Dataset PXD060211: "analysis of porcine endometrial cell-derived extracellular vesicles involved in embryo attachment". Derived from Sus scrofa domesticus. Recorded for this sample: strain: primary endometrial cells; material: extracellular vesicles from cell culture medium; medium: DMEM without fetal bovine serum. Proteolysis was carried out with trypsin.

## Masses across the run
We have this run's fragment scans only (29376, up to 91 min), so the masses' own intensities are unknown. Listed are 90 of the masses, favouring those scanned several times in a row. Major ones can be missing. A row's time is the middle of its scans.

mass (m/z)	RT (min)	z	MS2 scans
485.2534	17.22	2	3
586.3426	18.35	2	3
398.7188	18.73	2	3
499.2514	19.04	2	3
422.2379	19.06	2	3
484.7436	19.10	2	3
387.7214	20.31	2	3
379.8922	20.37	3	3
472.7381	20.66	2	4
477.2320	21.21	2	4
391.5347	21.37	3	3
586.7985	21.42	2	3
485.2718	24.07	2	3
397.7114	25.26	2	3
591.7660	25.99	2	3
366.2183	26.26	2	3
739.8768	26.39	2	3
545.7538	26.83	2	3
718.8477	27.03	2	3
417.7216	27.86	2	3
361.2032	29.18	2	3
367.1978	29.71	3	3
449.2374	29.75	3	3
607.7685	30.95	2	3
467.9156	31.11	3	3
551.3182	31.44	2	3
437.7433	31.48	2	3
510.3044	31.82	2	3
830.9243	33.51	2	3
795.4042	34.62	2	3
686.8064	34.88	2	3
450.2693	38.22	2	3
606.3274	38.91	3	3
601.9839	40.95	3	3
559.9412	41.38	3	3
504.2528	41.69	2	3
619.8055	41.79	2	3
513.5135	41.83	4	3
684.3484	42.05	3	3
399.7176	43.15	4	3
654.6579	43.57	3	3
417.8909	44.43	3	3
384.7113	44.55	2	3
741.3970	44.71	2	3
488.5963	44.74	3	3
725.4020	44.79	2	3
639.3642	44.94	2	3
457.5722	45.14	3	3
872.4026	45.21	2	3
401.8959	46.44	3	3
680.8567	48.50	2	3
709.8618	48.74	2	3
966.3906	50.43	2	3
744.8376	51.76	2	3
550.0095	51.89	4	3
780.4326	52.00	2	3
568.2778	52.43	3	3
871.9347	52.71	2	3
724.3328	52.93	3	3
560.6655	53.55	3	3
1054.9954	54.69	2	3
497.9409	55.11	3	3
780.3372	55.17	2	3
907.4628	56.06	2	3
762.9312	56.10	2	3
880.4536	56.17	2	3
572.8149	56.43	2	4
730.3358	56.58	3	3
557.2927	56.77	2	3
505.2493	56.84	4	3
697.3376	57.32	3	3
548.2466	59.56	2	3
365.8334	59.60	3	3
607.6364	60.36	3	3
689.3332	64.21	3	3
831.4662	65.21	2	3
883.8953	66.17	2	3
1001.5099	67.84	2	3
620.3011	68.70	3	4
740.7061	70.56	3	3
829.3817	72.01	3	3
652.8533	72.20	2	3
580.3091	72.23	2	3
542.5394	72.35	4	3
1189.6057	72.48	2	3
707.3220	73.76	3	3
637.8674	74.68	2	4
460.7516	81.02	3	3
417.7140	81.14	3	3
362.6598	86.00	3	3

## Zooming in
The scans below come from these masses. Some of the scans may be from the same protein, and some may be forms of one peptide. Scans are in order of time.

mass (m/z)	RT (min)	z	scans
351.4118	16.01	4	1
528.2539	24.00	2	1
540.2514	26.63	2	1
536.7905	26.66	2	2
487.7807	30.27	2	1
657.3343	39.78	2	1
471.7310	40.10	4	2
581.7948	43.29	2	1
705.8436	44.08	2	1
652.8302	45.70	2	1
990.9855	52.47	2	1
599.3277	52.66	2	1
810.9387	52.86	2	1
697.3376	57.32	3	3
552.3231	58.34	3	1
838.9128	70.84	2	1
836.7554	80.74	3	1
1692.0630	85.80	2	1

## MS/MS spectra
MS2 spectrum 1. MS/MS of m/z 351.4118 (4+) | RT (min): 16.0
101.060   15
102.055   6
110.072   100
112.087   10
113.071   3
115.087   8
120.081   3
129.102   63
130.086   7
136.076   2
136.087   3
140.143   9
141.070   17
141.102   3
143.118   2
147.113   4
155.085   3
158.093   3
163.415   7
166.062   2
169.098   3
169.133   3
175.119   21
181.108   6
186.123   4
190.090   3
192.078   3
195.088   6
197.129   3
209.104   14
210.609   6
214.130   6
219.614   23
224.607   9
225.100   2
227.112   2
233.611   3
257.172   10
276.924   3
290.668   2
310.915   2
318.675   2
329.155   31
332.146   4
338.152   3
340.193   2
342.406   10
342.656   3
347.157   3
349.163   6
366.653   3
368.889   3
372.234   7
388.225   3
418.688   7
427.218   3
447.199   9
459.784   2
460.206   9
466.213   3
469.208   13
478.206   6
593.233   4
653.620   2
Assignments: {"175.119": "y1 +R", "349.163": "y2 +C[+71.0371]", "478.206": "y3 +E", "593.233": "y4 +D", "418.688": "y6 2+ +SR", "469.208": "y7 2+ +T", "214.130": "b2 +RG", "329.155": "b3 +D", "466.213": "b4 +H", "233.611": "b4 2+", "158.093": "y1-NH3", "366.653": "y5-NH3 2+", "224.607": "b4-H2O 2+", "225.100": "b4-NH3 2+", "347.157": "precursor-NH3 4+", "102.055": "imm. E", "110.072": "imm. H", "112.087": "imm. R-NH3"}
Peptide: RGDHTSRDEC[+71.0371]R
Assignment confidence: 90%

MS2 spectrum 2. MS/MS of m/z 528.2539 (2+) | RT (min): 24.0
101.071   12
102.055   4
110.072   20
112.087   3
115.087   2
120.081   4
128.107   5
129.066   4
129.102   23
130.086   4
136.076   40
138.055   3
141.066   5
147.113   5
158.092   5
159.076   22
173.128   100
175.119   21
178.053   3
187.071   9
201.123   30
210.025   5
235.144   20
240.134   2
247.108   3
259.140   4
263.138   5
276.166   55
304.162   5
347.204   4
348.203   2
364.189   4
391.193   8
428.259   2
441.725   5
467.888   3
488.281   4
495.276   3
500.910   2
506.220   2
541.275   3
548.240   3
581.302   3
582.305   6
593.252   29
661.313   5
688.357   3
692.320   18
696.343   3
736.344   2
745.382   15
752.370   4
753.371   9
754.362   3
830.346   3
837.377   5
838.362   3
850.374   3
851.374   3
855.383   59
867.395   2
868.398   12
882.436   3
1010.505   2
Assignments: {"175.119": "y1 +R", "276.166": "y2 +T", "391.193": "y3 +D", "506.220": "y4 +D", "593.252": "y5 +S", "692.320": "y6 +V", "855.383": "y7 +Y", "201.123": "b2 +TV", "364.189": "b3 +Y", "158.092": "y1-NH3", "259.140": "y2-NH3", "837.377": "y7-H2O", "838.362": "y7-NH3", "173.128": "a2", "235.144": "internal VY-CO", "263.138": "internal VY", "112.087": "imm. R-NH3", "136.076": "imm. Y"}
Peptide: TVYVSDDTR
Assignment confidence: 99%

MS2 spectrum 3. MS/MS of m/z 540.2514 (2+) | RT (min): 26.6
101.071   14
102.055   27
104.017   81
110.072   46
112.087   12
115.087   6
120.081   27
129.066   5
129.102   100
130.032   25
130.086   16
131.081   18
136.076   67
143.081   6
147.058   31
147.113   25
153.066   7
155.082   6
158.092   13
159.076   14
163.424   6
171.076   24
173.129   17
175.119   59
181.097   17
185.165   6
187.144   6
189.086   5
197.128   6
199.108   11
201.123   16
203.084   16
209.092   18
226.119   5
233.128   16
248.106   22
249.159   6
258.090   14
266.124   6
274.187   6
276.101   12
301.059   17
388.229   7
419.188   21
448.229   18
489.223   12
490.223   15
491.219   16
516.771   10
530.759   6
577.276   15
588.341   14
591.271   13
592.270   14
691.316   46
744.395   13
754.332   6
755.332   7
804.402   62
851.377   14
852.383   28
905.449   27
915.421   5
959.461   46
Assignments: {"175.119": "y1 +R", "274.187": "y2 +V", "448.229": "y3 +C[+71.0371]", "577.276": "y4 +E", "691.316": "y5 +N", "804.402": "y6 +L", "905.449": "y7 +T", "276.101": "b2 +C[+71.0371]T", "158.092": "y1-NH3", "258.090": "b2-H2O", "147.058": "a1", "248.106": "a2", "102.055": "imm. E", "112.087": "imm. R-NH3"}
Peptide: C[+71.0371]TLNEC[+71.0371]VR
Assignment confidence: 90%

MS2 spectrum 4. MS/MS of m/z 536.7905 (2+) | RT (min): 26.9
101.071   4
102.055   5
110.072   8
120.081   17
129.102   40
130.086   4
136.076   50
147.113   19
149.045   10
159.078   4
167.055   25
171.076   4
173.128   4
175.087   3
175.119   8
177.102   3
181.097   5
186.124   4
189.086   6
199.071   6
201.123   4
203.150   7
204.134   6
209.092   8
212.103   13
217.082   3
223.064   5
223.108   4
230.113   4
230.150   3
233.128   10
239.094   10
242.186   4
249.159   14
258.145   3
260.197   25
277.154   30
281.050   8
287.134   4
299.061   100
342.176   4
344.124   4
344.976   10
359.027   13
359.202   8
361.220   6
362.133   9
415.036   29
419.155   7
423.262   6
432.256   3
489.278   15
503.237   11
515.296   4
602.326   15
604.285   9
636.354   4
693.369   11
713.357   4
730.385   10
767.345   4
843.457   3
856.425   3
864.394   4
Assignments: {"175.119": "y1 +R", "359.202": "y3 +PS", "515.296": "y5 +GV", "602.326": "y6 +S", "730.385": "y7 +Q", "843.457": "y8 +L", "159.078": "b2 +AS", "230.113": "b3 +A", "342.176": "y3-NH3", "713.357": "y7-NH3", "212.103": "b3-H2O", "101.071": "imm. Q"}
Peptide: ASALQSGVPSR
Assignment confidence: 90%

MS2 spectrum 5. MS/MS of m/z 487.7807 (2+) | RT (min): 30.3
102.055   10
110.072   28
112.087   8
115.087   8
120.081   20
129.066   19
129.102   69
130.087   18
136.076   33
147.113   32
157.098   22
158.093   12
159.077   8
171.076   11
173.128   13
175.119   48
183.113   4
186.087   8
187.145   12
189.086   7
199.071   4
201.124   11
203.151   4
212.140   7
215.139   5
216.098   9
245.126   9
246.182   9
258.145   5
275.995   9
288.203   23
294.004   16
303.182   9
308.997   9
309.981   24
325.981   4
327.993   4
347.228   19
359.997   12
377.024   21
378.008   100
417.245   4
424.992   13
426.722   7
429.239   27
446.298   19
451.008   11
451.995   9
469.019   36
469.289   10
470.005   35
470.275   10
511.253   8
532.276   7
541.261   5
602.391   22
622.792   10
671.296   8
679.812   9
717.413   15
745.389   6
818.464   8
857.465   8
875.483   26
Assignments: {"147.113": "y1 +K", "246.182": "y2 +V", "347.228": "y3 +T", "446.298": "y4 +V", "602.391": "y6 +GV", "717.413": "y7 +D", "818.464": "y8 +T", "875.483": "y9 +G", "157.098": "b2 +VG", "258.145": "b3 +T", "130.087": "y1-NH3", "857.465": "y9-H2O", "429.239": "y9-H2O 2+", "511.253": "b6-H2O", "129.102": "a2"}
Peptide: VGTDGVVTVK
Assignment confidence: 99%

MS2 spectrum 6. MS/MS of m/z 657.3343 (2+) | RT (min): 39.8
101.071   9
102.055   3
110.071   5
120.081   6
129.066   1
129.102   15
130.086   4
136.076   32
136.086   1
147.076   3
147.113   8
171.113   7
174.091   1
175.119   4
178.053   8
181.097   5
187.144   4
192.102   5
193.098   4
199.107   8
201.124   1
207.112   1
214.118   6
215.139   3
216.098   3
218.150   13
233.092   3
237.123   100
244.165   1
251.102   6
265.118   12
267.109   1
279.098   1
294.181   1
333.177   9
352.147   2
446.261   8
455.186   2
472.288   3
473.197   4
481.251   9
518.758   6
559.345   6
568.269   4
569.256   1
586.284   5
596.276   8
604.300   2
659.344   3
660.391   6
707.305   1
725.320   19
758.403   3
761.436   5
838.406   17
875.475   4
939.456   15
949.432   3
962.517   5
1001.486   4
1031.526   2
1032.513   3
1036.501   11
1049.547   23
Assignments: {"147.113": "y1 +K", "218.150": "y2 +A", "333.177": "y3 +D", "446.261": "y4 +L", "559.345": "y5 +L", "660.391": "y6 +T", "761.436": "y7 +T", "875.475": "y8 +N", "962.517": "y9 +S", "1049.547": "y10 +S", "265.118": "b2 +TY", "352.147": "b3 +S", "129.102": "y1-H2O", "130.086": "y1-NH3", "201.124": "y2-NH3", "1031.526": "y10-H2O", "1032.513": "y10-NH3", "237.123": "a2", "187.144": "internal TL-CO", "215.139": "internal TL", "216.098": "internal NT", "233.092": "internal YS-H2O", "251.102": "internal YS", "136.076": "imm. Y"}
Peptide: TYSSNTTLLDAK
Assignment confidence: 99%

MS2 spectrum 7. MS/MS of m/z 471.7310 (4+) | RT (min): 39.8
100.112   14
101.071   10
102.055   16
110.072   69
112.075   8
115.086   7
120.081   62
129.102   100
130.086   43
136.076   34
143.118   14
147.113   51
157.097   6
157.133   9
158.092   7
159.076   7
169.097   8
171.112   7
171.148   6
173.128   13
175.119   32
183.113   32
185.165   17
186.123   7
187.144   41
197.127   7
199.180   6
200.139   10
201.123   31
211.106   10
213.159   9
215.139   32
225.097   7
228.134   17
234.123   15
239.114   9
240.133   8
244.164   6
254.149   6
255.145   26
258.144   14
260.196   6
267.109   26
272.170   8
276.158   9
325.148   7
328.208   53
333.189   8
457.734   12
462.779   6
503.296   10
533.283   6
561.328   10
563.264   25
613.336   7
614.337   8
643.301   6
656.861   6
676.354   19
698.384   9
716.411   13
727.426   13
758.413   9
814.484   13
Assignments: {"147.113": "y1 +K", "260.196": "y2 +I", "561.328": "y5 +AET", "698.384": "y6 +H", "643.301": "y11 2+", "228.134": "b2 +LN", "129.102": "y1-H2O", "130.086": "y1-NH3", "211.106": "b2-NH3", "200.139": "a2", "102.055": "imm. E", "110.072": "imm. H", "120.081": "imm. F", "136.076": "imm. Y"}
Peptide: LNFSHGTHEYHAETIK
Assignment confidence: 85%
Not ruled out: another sequence or form - 15%

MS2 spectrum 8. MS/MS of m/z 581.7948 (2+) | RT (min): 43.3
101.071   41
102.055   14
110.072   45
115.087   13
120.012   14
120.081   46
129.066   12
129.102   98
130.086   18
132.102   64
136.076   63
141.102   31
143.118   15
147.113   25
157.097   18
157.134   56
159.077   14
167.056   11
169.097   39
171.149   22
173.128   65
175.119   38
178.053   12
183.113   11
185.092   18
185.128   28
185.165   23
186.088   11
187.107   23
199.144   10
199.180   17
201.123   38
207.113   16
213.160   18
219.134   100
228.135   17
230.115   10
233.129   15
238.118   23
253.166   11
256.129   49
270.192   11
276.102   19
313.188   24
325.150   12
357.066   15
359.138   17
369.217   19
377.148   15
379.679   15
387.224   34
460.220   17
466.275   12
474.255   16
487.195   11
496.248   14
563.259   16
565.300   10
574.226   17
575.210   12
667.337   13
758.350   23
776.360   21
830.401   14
Assignments: {"132.102": "y1 +L", "219.134": "y2 +S", "387.224": "y4 +PA", "474.255": "y5 +S", "185.128": "b2 +AI", "313.188": "b3 +Q", "460.220": "b4 +M[Oxidation]", "776.360": "b7 +TQS", "201.123": "y2-H2O", "369.217": "y4-H2O", "758.350": "b7-H2O", "157.134": "a2", "238.118": "internal SPA-H2O", "256.129": "internal SPA", "359.138": "internal QM[Oxidation]T-H2O", "377.148": "internal QM[Oxidation]T", "101.071": "imm. Q"}
Peptide: AIQM[Oxidation]TQSPASL
Assignment confidence: 99%

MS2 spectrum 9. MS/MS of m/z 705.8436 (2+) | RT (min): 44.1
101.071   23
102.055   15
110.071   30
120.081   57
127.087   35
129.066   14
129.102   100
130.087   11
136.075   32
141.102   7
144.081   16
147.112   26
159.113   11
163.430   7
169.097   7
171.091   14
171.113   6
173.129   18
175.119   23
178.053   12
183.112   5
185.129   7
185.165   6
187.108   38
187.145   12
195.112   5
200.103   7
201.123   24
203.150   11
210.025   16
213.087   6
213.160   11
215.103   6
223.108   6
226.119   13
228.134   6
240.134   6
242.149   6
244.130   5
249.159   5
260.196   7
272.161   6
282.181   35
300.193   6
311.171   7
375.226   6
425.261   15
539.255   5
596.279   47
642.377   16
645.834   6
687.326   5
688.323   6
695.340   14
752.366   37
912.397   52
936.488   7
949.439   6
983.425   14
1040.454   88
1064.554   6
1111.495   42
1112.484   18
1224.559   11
Assignments: {"175.119": "y1 +R", "539.255": "y5", "596.279": "y6 +G", "695.340": "y7 +V", "752.366": "y8 +G", "1111.495": "y12", "1224.559": "y13 +L", "187.108": "b2 +VS", "300.193": "b3 +L", "169.097": "b2-H2O", "282.181": "b3-H2O", "159.113": "a2", "228.134": "internal LGG", "136.075": "imm. Y"}
Peptide: VSLGGAC[+71.0371]GVGGYGSR
Assignment confidence: 90%

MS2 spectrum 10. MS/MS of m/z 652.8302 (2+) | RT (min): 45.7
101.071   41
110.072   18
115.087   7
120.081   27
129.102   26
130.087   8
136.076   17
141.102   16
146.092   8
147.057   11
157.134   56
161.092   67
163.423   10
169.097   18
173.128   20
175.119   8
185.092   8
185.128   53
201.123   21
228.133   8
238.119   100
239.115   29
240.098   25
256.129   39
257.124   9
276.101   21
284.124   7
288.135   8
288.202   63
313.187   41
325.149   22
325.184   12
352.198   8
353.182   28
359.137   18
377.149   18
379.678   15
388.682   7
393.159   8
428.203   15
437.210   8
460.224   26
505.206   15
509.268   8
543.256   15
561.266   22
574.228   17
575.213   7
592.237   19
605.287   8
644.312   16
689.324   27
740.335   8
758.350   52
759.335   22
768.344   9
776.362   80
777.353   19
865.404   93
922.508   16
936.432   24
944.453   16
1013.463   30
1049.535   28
Relative to scan 8, this peptide measures about 142.07 Da heavier. Recurring here: that scan's b2, b3, b4 and b7.
Assignments: {"161.092": "y2 +AA", "185.128": "b2 +AI", "313.187": "b3 +Q", "460.224": "b4 +M[Oxidation]", "561.266": "b5 +T", "689.324": "b6 +Q", "776.362": "b7 +S", "944.453": "b9 +PA", "543.256": "b5-H2O", "758.350": "b7-H2O", "759.335": "b7-NH3", "1013.463": "b10-H2O", "157.134": "a2", "644.312": "precursor-NH3 2+", "238.119": "internal SPA-H2O", "256.129": "internal SPA", "359.137": "internal QM[Oxidation]T-H2O", "377.149": "internal QM[Oxidation]T", "505.206": "internal QM[Oxidation]TQ", "101.071": "imm. Q"}
Peptide: AIQM[Oxidation]TQSPASLAA
Assignment confidence: 99%

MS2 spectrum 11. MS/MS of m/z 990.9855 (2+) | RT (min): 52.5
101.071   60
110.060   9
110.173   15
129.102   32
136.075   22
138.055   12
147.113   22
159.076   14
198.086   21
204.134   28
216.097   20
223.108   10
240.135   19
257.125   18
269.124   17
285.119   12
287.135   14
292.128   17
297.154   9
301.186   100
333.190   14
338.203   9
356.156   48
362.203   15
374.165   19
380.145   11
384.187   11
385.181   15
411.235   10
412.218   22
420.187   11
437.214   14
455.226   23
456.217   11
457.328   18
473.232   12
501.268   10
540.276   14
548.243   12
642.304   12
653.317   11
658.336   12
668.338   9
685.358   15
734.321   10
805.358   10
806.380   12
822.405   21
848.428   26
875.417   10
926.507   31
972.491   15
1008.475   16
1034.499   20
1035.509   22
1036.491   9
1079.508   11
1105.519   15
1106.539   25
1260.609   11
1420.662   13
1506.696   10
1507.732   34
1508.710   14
Assignments: {"147.113": "y1 +K", "204.134": "y2 +G", "822.405": "y7", "1008.475": "y8 +W", "1079.508": "y9 +A", "540.276": "y9 2+", "1507.732": "y13", "159.076": "b2 +AS", "287.135": "b3 +Q", "374.165": "b4 +S", "473.232": "b5 +V", "972.491": "b10", "129.102": "y1-H2O", "269.124": "b3-H2O", "356.156": "b4-H2O", "455.226": "b5-H2O", "456.217": "b5-NH3", "257.125": "internal QAG", "385.181": "internal QQQ", "420.187": "internal YQQ", "548.243": "internal YQQQ", "101.071": "imm. Q", "136.075": "imm. Y"}
Peptide: ASQSVSNNLAWYQQQAGK at M+1
Assignment confidence: 98%

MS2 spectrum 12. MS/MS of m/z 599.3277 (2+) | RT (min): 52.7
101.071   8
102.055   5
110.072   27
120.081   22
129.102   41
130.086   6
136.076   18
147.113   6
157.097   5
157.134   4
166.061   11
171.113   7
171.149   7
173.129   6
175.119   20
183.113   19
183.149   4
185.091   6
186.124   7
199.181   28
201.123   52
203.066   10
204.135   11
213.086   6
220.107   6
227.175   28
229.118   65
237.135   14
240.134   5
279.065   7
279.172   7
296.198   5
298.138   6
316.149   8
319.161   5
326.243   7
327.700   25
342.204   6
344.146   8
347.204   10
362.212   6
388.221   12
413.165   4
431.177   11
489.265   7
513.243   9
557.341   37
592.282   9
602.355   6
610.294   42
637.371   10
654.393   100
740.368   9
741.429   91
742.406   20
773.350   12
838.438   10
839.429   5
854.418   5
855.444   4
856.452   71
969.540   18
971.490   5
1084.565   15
Assignments: {"175.119": "y1 +R", "347.204": "y3 +TA", "557.341": "y5 +PI", "279.172": "y5 2+", "654.393": "y6 +P", "327.700": "y6 2+", "741.429": "y7 +S", "856.452": "y8 +D", "969.540": "y9 +I", "1084.565": "y10 +D", "229.118": "b2 +LD", "342.204": "b3 +I", "637.371": "y6-NH3", "362.212": "y7-H2O 2+", "838.438": "y8-H2O", "839.429": "y8-NH3", "201.123": "a2", "157.097": "internal SP-CO", "185.091": "internal SP", "203.066": "internal DS", "298.138": "internal IDS-H2O", "316.149": "internal IDS", "344.146": "internal DID", "431.177": "internal DIDS"}
Peptide: LDIDSPPITAR
Assignment confidence: 99%

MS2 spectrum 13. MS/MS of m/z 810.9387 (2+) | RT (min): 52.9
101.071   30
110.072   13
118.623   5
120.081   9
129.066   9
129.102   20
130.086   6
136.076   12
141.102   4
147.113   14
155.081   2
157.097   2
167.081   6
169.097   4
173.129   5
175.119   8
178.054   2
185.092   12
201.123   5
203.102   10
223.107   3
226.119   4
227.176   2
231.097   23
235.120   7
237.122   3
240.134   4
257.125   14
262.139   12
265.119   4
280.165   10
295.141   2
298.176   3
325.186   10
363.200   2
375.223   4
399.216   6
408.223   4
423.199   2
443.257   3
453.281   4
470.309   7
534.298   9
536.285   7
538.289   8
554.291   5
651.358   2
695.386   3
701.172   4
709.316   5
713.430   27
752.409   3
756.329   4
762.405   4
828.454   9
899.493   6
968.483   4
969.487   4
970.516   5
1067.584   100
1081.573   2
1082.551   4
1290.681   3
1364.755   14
Assignments: {"175.119": "y1 +R", "470.309": "y4 +PVV", "713.430": "y7 +GSV", "828.454": "y8 +D", "899.493": "y9 +A", "1067.584": "y11 +PA", "534.298": "y11 2+", "1364.755": "y14 +PSI", "129.066": "b2 +GA", "257.125": "b3 +Q", "554.291": "b6 +PSI", "453.281": "y4-NH3", "423.199": "b5-H2O", "536.285": "b6-H2O", "101.071": "a2", "141.102": "internal PA-CO", "157.097": "internal PS-CO", "167.081": "internal PS-H2O", "169.097": "internal PA", "173.129": "internal SI-CO", "185.092": "internal PS", "201.123": "internal SI", "226.119": "internal QP", "240.134": "internal PAA", "280.165": "internal PSI-H2O", "298.176": "internal PSI"}
Peptide: GAQPSIPAADGSVPVVR
Assignment confidence: 99%

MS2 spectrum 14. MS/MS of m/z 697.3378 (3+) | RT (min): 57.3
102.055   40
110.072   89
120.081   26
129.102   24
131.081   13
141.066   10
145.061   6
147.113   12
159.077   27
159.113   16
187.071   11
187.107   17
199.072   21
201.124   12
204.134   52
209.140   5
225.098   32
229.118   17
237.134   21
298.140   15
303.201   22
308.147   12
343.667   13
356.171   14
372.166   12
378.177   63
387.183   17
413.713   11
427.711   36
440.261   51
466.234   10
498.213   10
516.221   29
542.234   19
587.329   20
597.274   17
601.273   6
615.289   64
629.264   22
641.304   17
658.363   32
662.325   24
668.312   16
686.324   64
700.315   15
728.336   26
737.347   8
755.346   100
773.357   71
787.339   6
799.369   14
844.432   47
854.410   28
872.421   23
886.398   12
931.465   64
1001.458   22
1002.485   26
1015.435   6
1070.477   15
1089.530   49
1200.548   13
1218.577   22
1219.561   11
Assignments: {"147.113": "y1 +K", "204.134": "y2 +G", "303.201": "y3 +V", "440.261": "y4 +H", "587.329": "y5 +F", "658.363": "y6 +A", "844.432": "y8 +GE", "931.465": "y9 +S", "466.234": "y9 2+", "1002.485": "y10 +A", "1089.530": "y11 +S", "1218.577": "y12 +E", "225.098": "b2 +HS", "372.166": "b3 +F", "516.221": "b5 +SG", "615.289": "b6 +V", "308.147": "b6 2+", "686.324": "b7 +A", "343.667": "b7 2+", "773.357": "b8 +S", "387.183": "b8 2+", "872.421": "b9 +V", "1001.458": "b10 +E", "129.102": "y1-H2O", "187.107": "y2-NH3", "413.713": "y8-H2O 2+", "1200.548": "y12-H2O", "601.273": "y12-NH3 2+", "498.213": "b5-H2O", "597.274": "b6-H2O", "668.312": "b7-H2O", "755.346": "b8-H2O", "378.177": "b8-H2O 2+", "854.410": "b9-H2O", "427.711": "b9-H2O 2+", "1070.477": "b11-H2O", "131.081": "internal AS-CO", "141.066": "internal AS-H2O", "145.061": "internal SG", "159.077": "internal AS", "187.071": "internal GE", "201.124": "internal VE-CO", "209.140": "internal HV-CO", "229.118": "internal VE", "237.134": "internal HV", "356.171": "internal AFH", "102.055": "imm. E", "110.072": "imm. H", "120.081": "imm. F"}
Peptide: HSFSGVASVESASGEAFHVGK
Assignment confidence: 99%

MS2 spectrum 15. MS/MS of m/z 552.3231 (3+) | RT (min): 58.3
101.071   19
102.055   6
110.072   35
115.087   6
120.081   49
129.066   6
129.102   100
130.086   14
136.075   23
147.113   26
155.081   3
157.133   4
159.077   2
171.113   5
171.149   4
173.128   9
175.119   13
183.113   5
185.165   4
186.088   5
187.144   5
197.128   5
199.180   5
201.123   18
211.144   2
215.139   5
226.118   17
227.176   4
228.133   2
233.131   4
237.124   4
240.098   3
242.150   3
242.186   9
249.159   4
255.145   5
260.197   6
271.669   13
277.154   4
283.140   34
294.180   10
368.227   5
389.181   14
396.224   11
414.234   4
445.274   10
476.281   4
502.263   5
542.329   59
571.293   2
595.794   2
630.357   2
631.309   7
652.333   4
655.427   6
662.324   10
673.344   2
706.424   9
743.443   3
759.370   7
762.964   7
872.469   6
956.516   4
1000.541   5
Assignments: {"147.113": "y1 +K", "260.197": "y2 +L", "445.274": "y4 +GQ", "542.329": "y5 +P", "271.669": "y5 2+", "242.186": "b2 +LK", "630.357": "b5 +PQY", "743.443": "b6 +L", "1000.541": "b8 +EQ", "129.102": "y1-H2O", "130.086": "y1-NH3", "283.140": "internal PGQ", "389.181": "internal PQY", "396.224": "internal QLPG", "502.263": "internal PQYL", "631.309": "internal PQYLE", "759.370": "internal PQYLEQ", "101.071": "imm. Q", "102.055": "imm. E", "136.075": "imm. Y"}
Peptide: LKPQYLEQLPGQLK
Assignment confidence: 95%

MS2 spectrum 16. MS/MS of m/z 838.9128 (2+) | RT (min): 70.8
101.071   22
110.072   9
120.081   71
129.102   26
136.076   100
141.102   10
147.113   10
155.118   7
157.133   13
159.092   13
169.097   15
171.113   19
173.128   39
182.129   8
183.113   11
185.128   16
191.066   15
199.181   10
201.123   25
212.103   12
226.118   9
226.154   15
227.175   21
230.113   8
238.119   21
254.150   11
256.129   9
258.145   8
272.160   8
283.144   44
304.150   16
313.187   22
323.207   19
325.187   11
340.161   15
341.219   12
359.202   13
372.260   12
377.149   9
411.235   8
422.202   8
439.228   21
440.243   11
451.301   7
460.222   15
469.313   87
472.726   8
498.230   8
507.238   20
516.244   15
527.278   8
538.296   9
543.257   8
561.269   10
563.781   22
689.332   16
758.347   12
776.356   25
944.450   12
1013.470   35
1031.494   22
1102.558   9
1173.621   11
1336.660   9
Relative to scan 10, this peptide measures about 372.17 Da heavier. The peaks in common include that scan's b2, b3, b4, b5, b6, b7 and b9.
Assignments: {"191.066": "y2 +GD", "304.150": "y3 +L", "185.128": "b2 +AI", "313.187": "b3 +Q", "460.222": "b4 +M[Oxidation]", "561.269": "b5 +T", "689.332": "b6 +Q", "776.356": "b7 +S", "944.450": "b9 +PA", "543.257": "b5-H2O", "758.347": "b7-H2O", "1013.470": "b10-H2O", "157.133": "a2", "212.103": "internal AAS-H2O", "230.113": "internal AAS", "238.119": "internal SPA-H2O", "254.150": "internal ASL-H2O", "256.129": "internal SPA", "258.145": "internal SLG", "272.160": "internal ASL", "377.149": "internal QM[Oxidation]T", "101.071": "imm. Q"}
Peptide: AIQM[Oxidation]TQSPASLAASLGD
Assignment confidence: 99%

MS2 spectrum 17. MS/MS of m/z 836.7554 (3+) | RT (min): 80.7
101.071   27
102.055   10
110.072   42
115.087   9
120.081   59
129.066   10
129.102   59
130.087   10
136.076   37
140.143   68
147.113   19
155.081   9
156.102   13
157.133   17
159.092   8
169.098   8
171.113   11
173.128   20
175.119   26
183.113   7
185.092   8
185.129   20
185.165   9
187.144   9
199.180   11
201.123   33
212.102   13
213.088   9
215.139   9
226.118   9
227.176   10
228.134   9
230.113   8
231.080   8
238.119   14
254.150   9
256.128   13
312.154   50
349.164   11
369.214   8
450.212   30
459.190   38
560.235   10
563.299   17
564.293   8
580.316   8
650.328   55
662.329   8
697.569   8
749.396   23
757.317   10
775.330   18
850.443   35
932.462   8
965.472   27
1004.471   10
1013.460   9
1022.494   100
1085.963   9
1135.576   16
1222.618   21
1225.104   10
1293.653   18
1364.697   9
Compared with scan 16, this peptide measures about 831.43 Da heavier. Recurring here: that scan's b2. Shifted by that mass: that scan's y2 to 1022.494 (y9 here), y3 to 1135.576 (y10 here).
Assignments: {"175.119": "y1 +R", "349.164": "y2 +C[+71.0371]", "450.212": "y3 +T", "563.299": "y4 +I", "650.328": "y5 +S", "749.396": "y6 +V", "850.443": "y7 +T", "965.472": "y8 +D", "1022.494": "y9 +G", "1135.576": "y10 +L", "1222.618": "y11 +S", "1293.653": "y12 +A", "1364.697": "y13 +A", "185.129": "b2 +AI", "1004.471": "y9-H2O", "157.133": "a2", "212.102": "internal AAS-H2O", "230.113": "internal AAS", "238.119": "internal SPA-H2O", "256.128": "internal SPA", "369.214": "internal PASL", "101.071": "imm. Q"}
Peptide: AIQM[+15.9949]TQSPASLAASLGDTVSITC[+71.0371]R
Assignment confidence: 90%

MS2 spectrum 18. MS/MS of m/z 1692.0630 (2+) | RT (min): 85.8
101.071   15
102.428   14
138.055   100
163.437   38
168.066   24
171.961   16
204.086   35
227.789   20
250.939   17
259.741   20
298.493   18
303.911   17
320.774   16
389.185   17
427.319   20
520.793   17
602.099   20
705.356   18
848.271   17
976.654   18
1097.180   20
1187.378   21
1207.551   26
Assignments: none made
Peptide: unknown

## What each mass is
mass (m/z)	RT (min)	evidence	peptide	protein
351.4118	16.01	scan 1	RGDHTSRDEC[+71.0371]R	UNC5CL
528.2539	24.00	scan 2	TVYVSDDTR	CDH1
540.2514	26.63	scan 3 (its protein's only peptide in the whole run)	C[+71.0371]TLNEC[+71.0371]VR	Endogenous retrovirus group V member 2 Env polyprotein-like (A0A8D0R732) (rests on one peptide)
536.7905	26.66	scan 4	ASALQSGVPSR	Ig-like domain-containing protein (A0A4X1SRA0)
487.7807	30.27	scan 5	VGTDGVVTVK	CDH1
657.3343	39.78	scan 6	TYSSNTTLLDAK	UNC5CL
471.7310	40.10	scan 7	LNFSHGTHEYHAETIK	PKM
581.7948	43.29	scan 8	AIQM[Oxidation]TQSPASL	Ig-like domain-containing protein (A0A4X1SRA0)
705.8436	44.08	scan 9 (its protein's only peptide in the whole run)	VSLGGAC[+71.0371]GVGGYGSR	KRT5 (or a close relative) (rests on one peptide)
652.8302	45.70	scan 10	AIQM[Oxidation]TQSPASLAA	Ig-like domain-containing protein (A0A4X1SRA0)
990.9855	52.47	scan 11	ASQSVSNNLAWYQQQAGK at M+1	Ig-like domain-containing protein (A0A4X1SRA0)
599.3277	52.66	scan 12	LDIDSPPITAR	PKM
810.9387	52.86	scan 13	GAQPSIPAADGSVPVVR	AHSG
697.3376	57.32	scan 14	HSFSGVASVESASGEAFHVGK	AHSG
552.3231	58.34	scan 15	LKPQYLEQLPGQLK	GSTM3
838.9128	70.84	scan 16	AIQM[Oxidation]TQSPASLAASLGD	Ig-like domain-containing protein (A0A4X1SRA0)
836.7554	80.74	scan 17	AIQM[+15.9949]TQSPASLAASLGDTVSITC[+71.0371]R	Ig-like domain-containing protein (A0A4X1SRA0)
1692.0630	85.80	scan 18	not assigned	-

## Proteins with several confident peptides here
- Scans 1 and 6: 2 peptides of UNC5C-like protein (UNC5CL, A0A8D1JXH3). These scans cover residues 194-205 and 213-223 of its 519 residues.
- Scans 2 and 5: 2 peptides of Cadherin-1 (CDH1, A0A8D0IE33). These scans cover residues 108-116 and 119-128 of its 925 residues.
- Scans 4, 8, 10, 11, 16 and 17: 6 peptides of Ig-like domain-containing protein (A0A4X1SRA0). These scans cover residues 23-64 and 73-83 of its 147 residues.
- Scans 7 and 12: 2 peptides of Pyruvate kinase (PKM, A0A0B8S031). These scans cover residues 33-43 and 74-89 of its 531 residues.
- Scans 13 and 14: 2 peptides of Alpha-2-HS-glycoprotein (AHSG, P29700). These scans cover residues 311-331 and 335-351 of its 362 residues.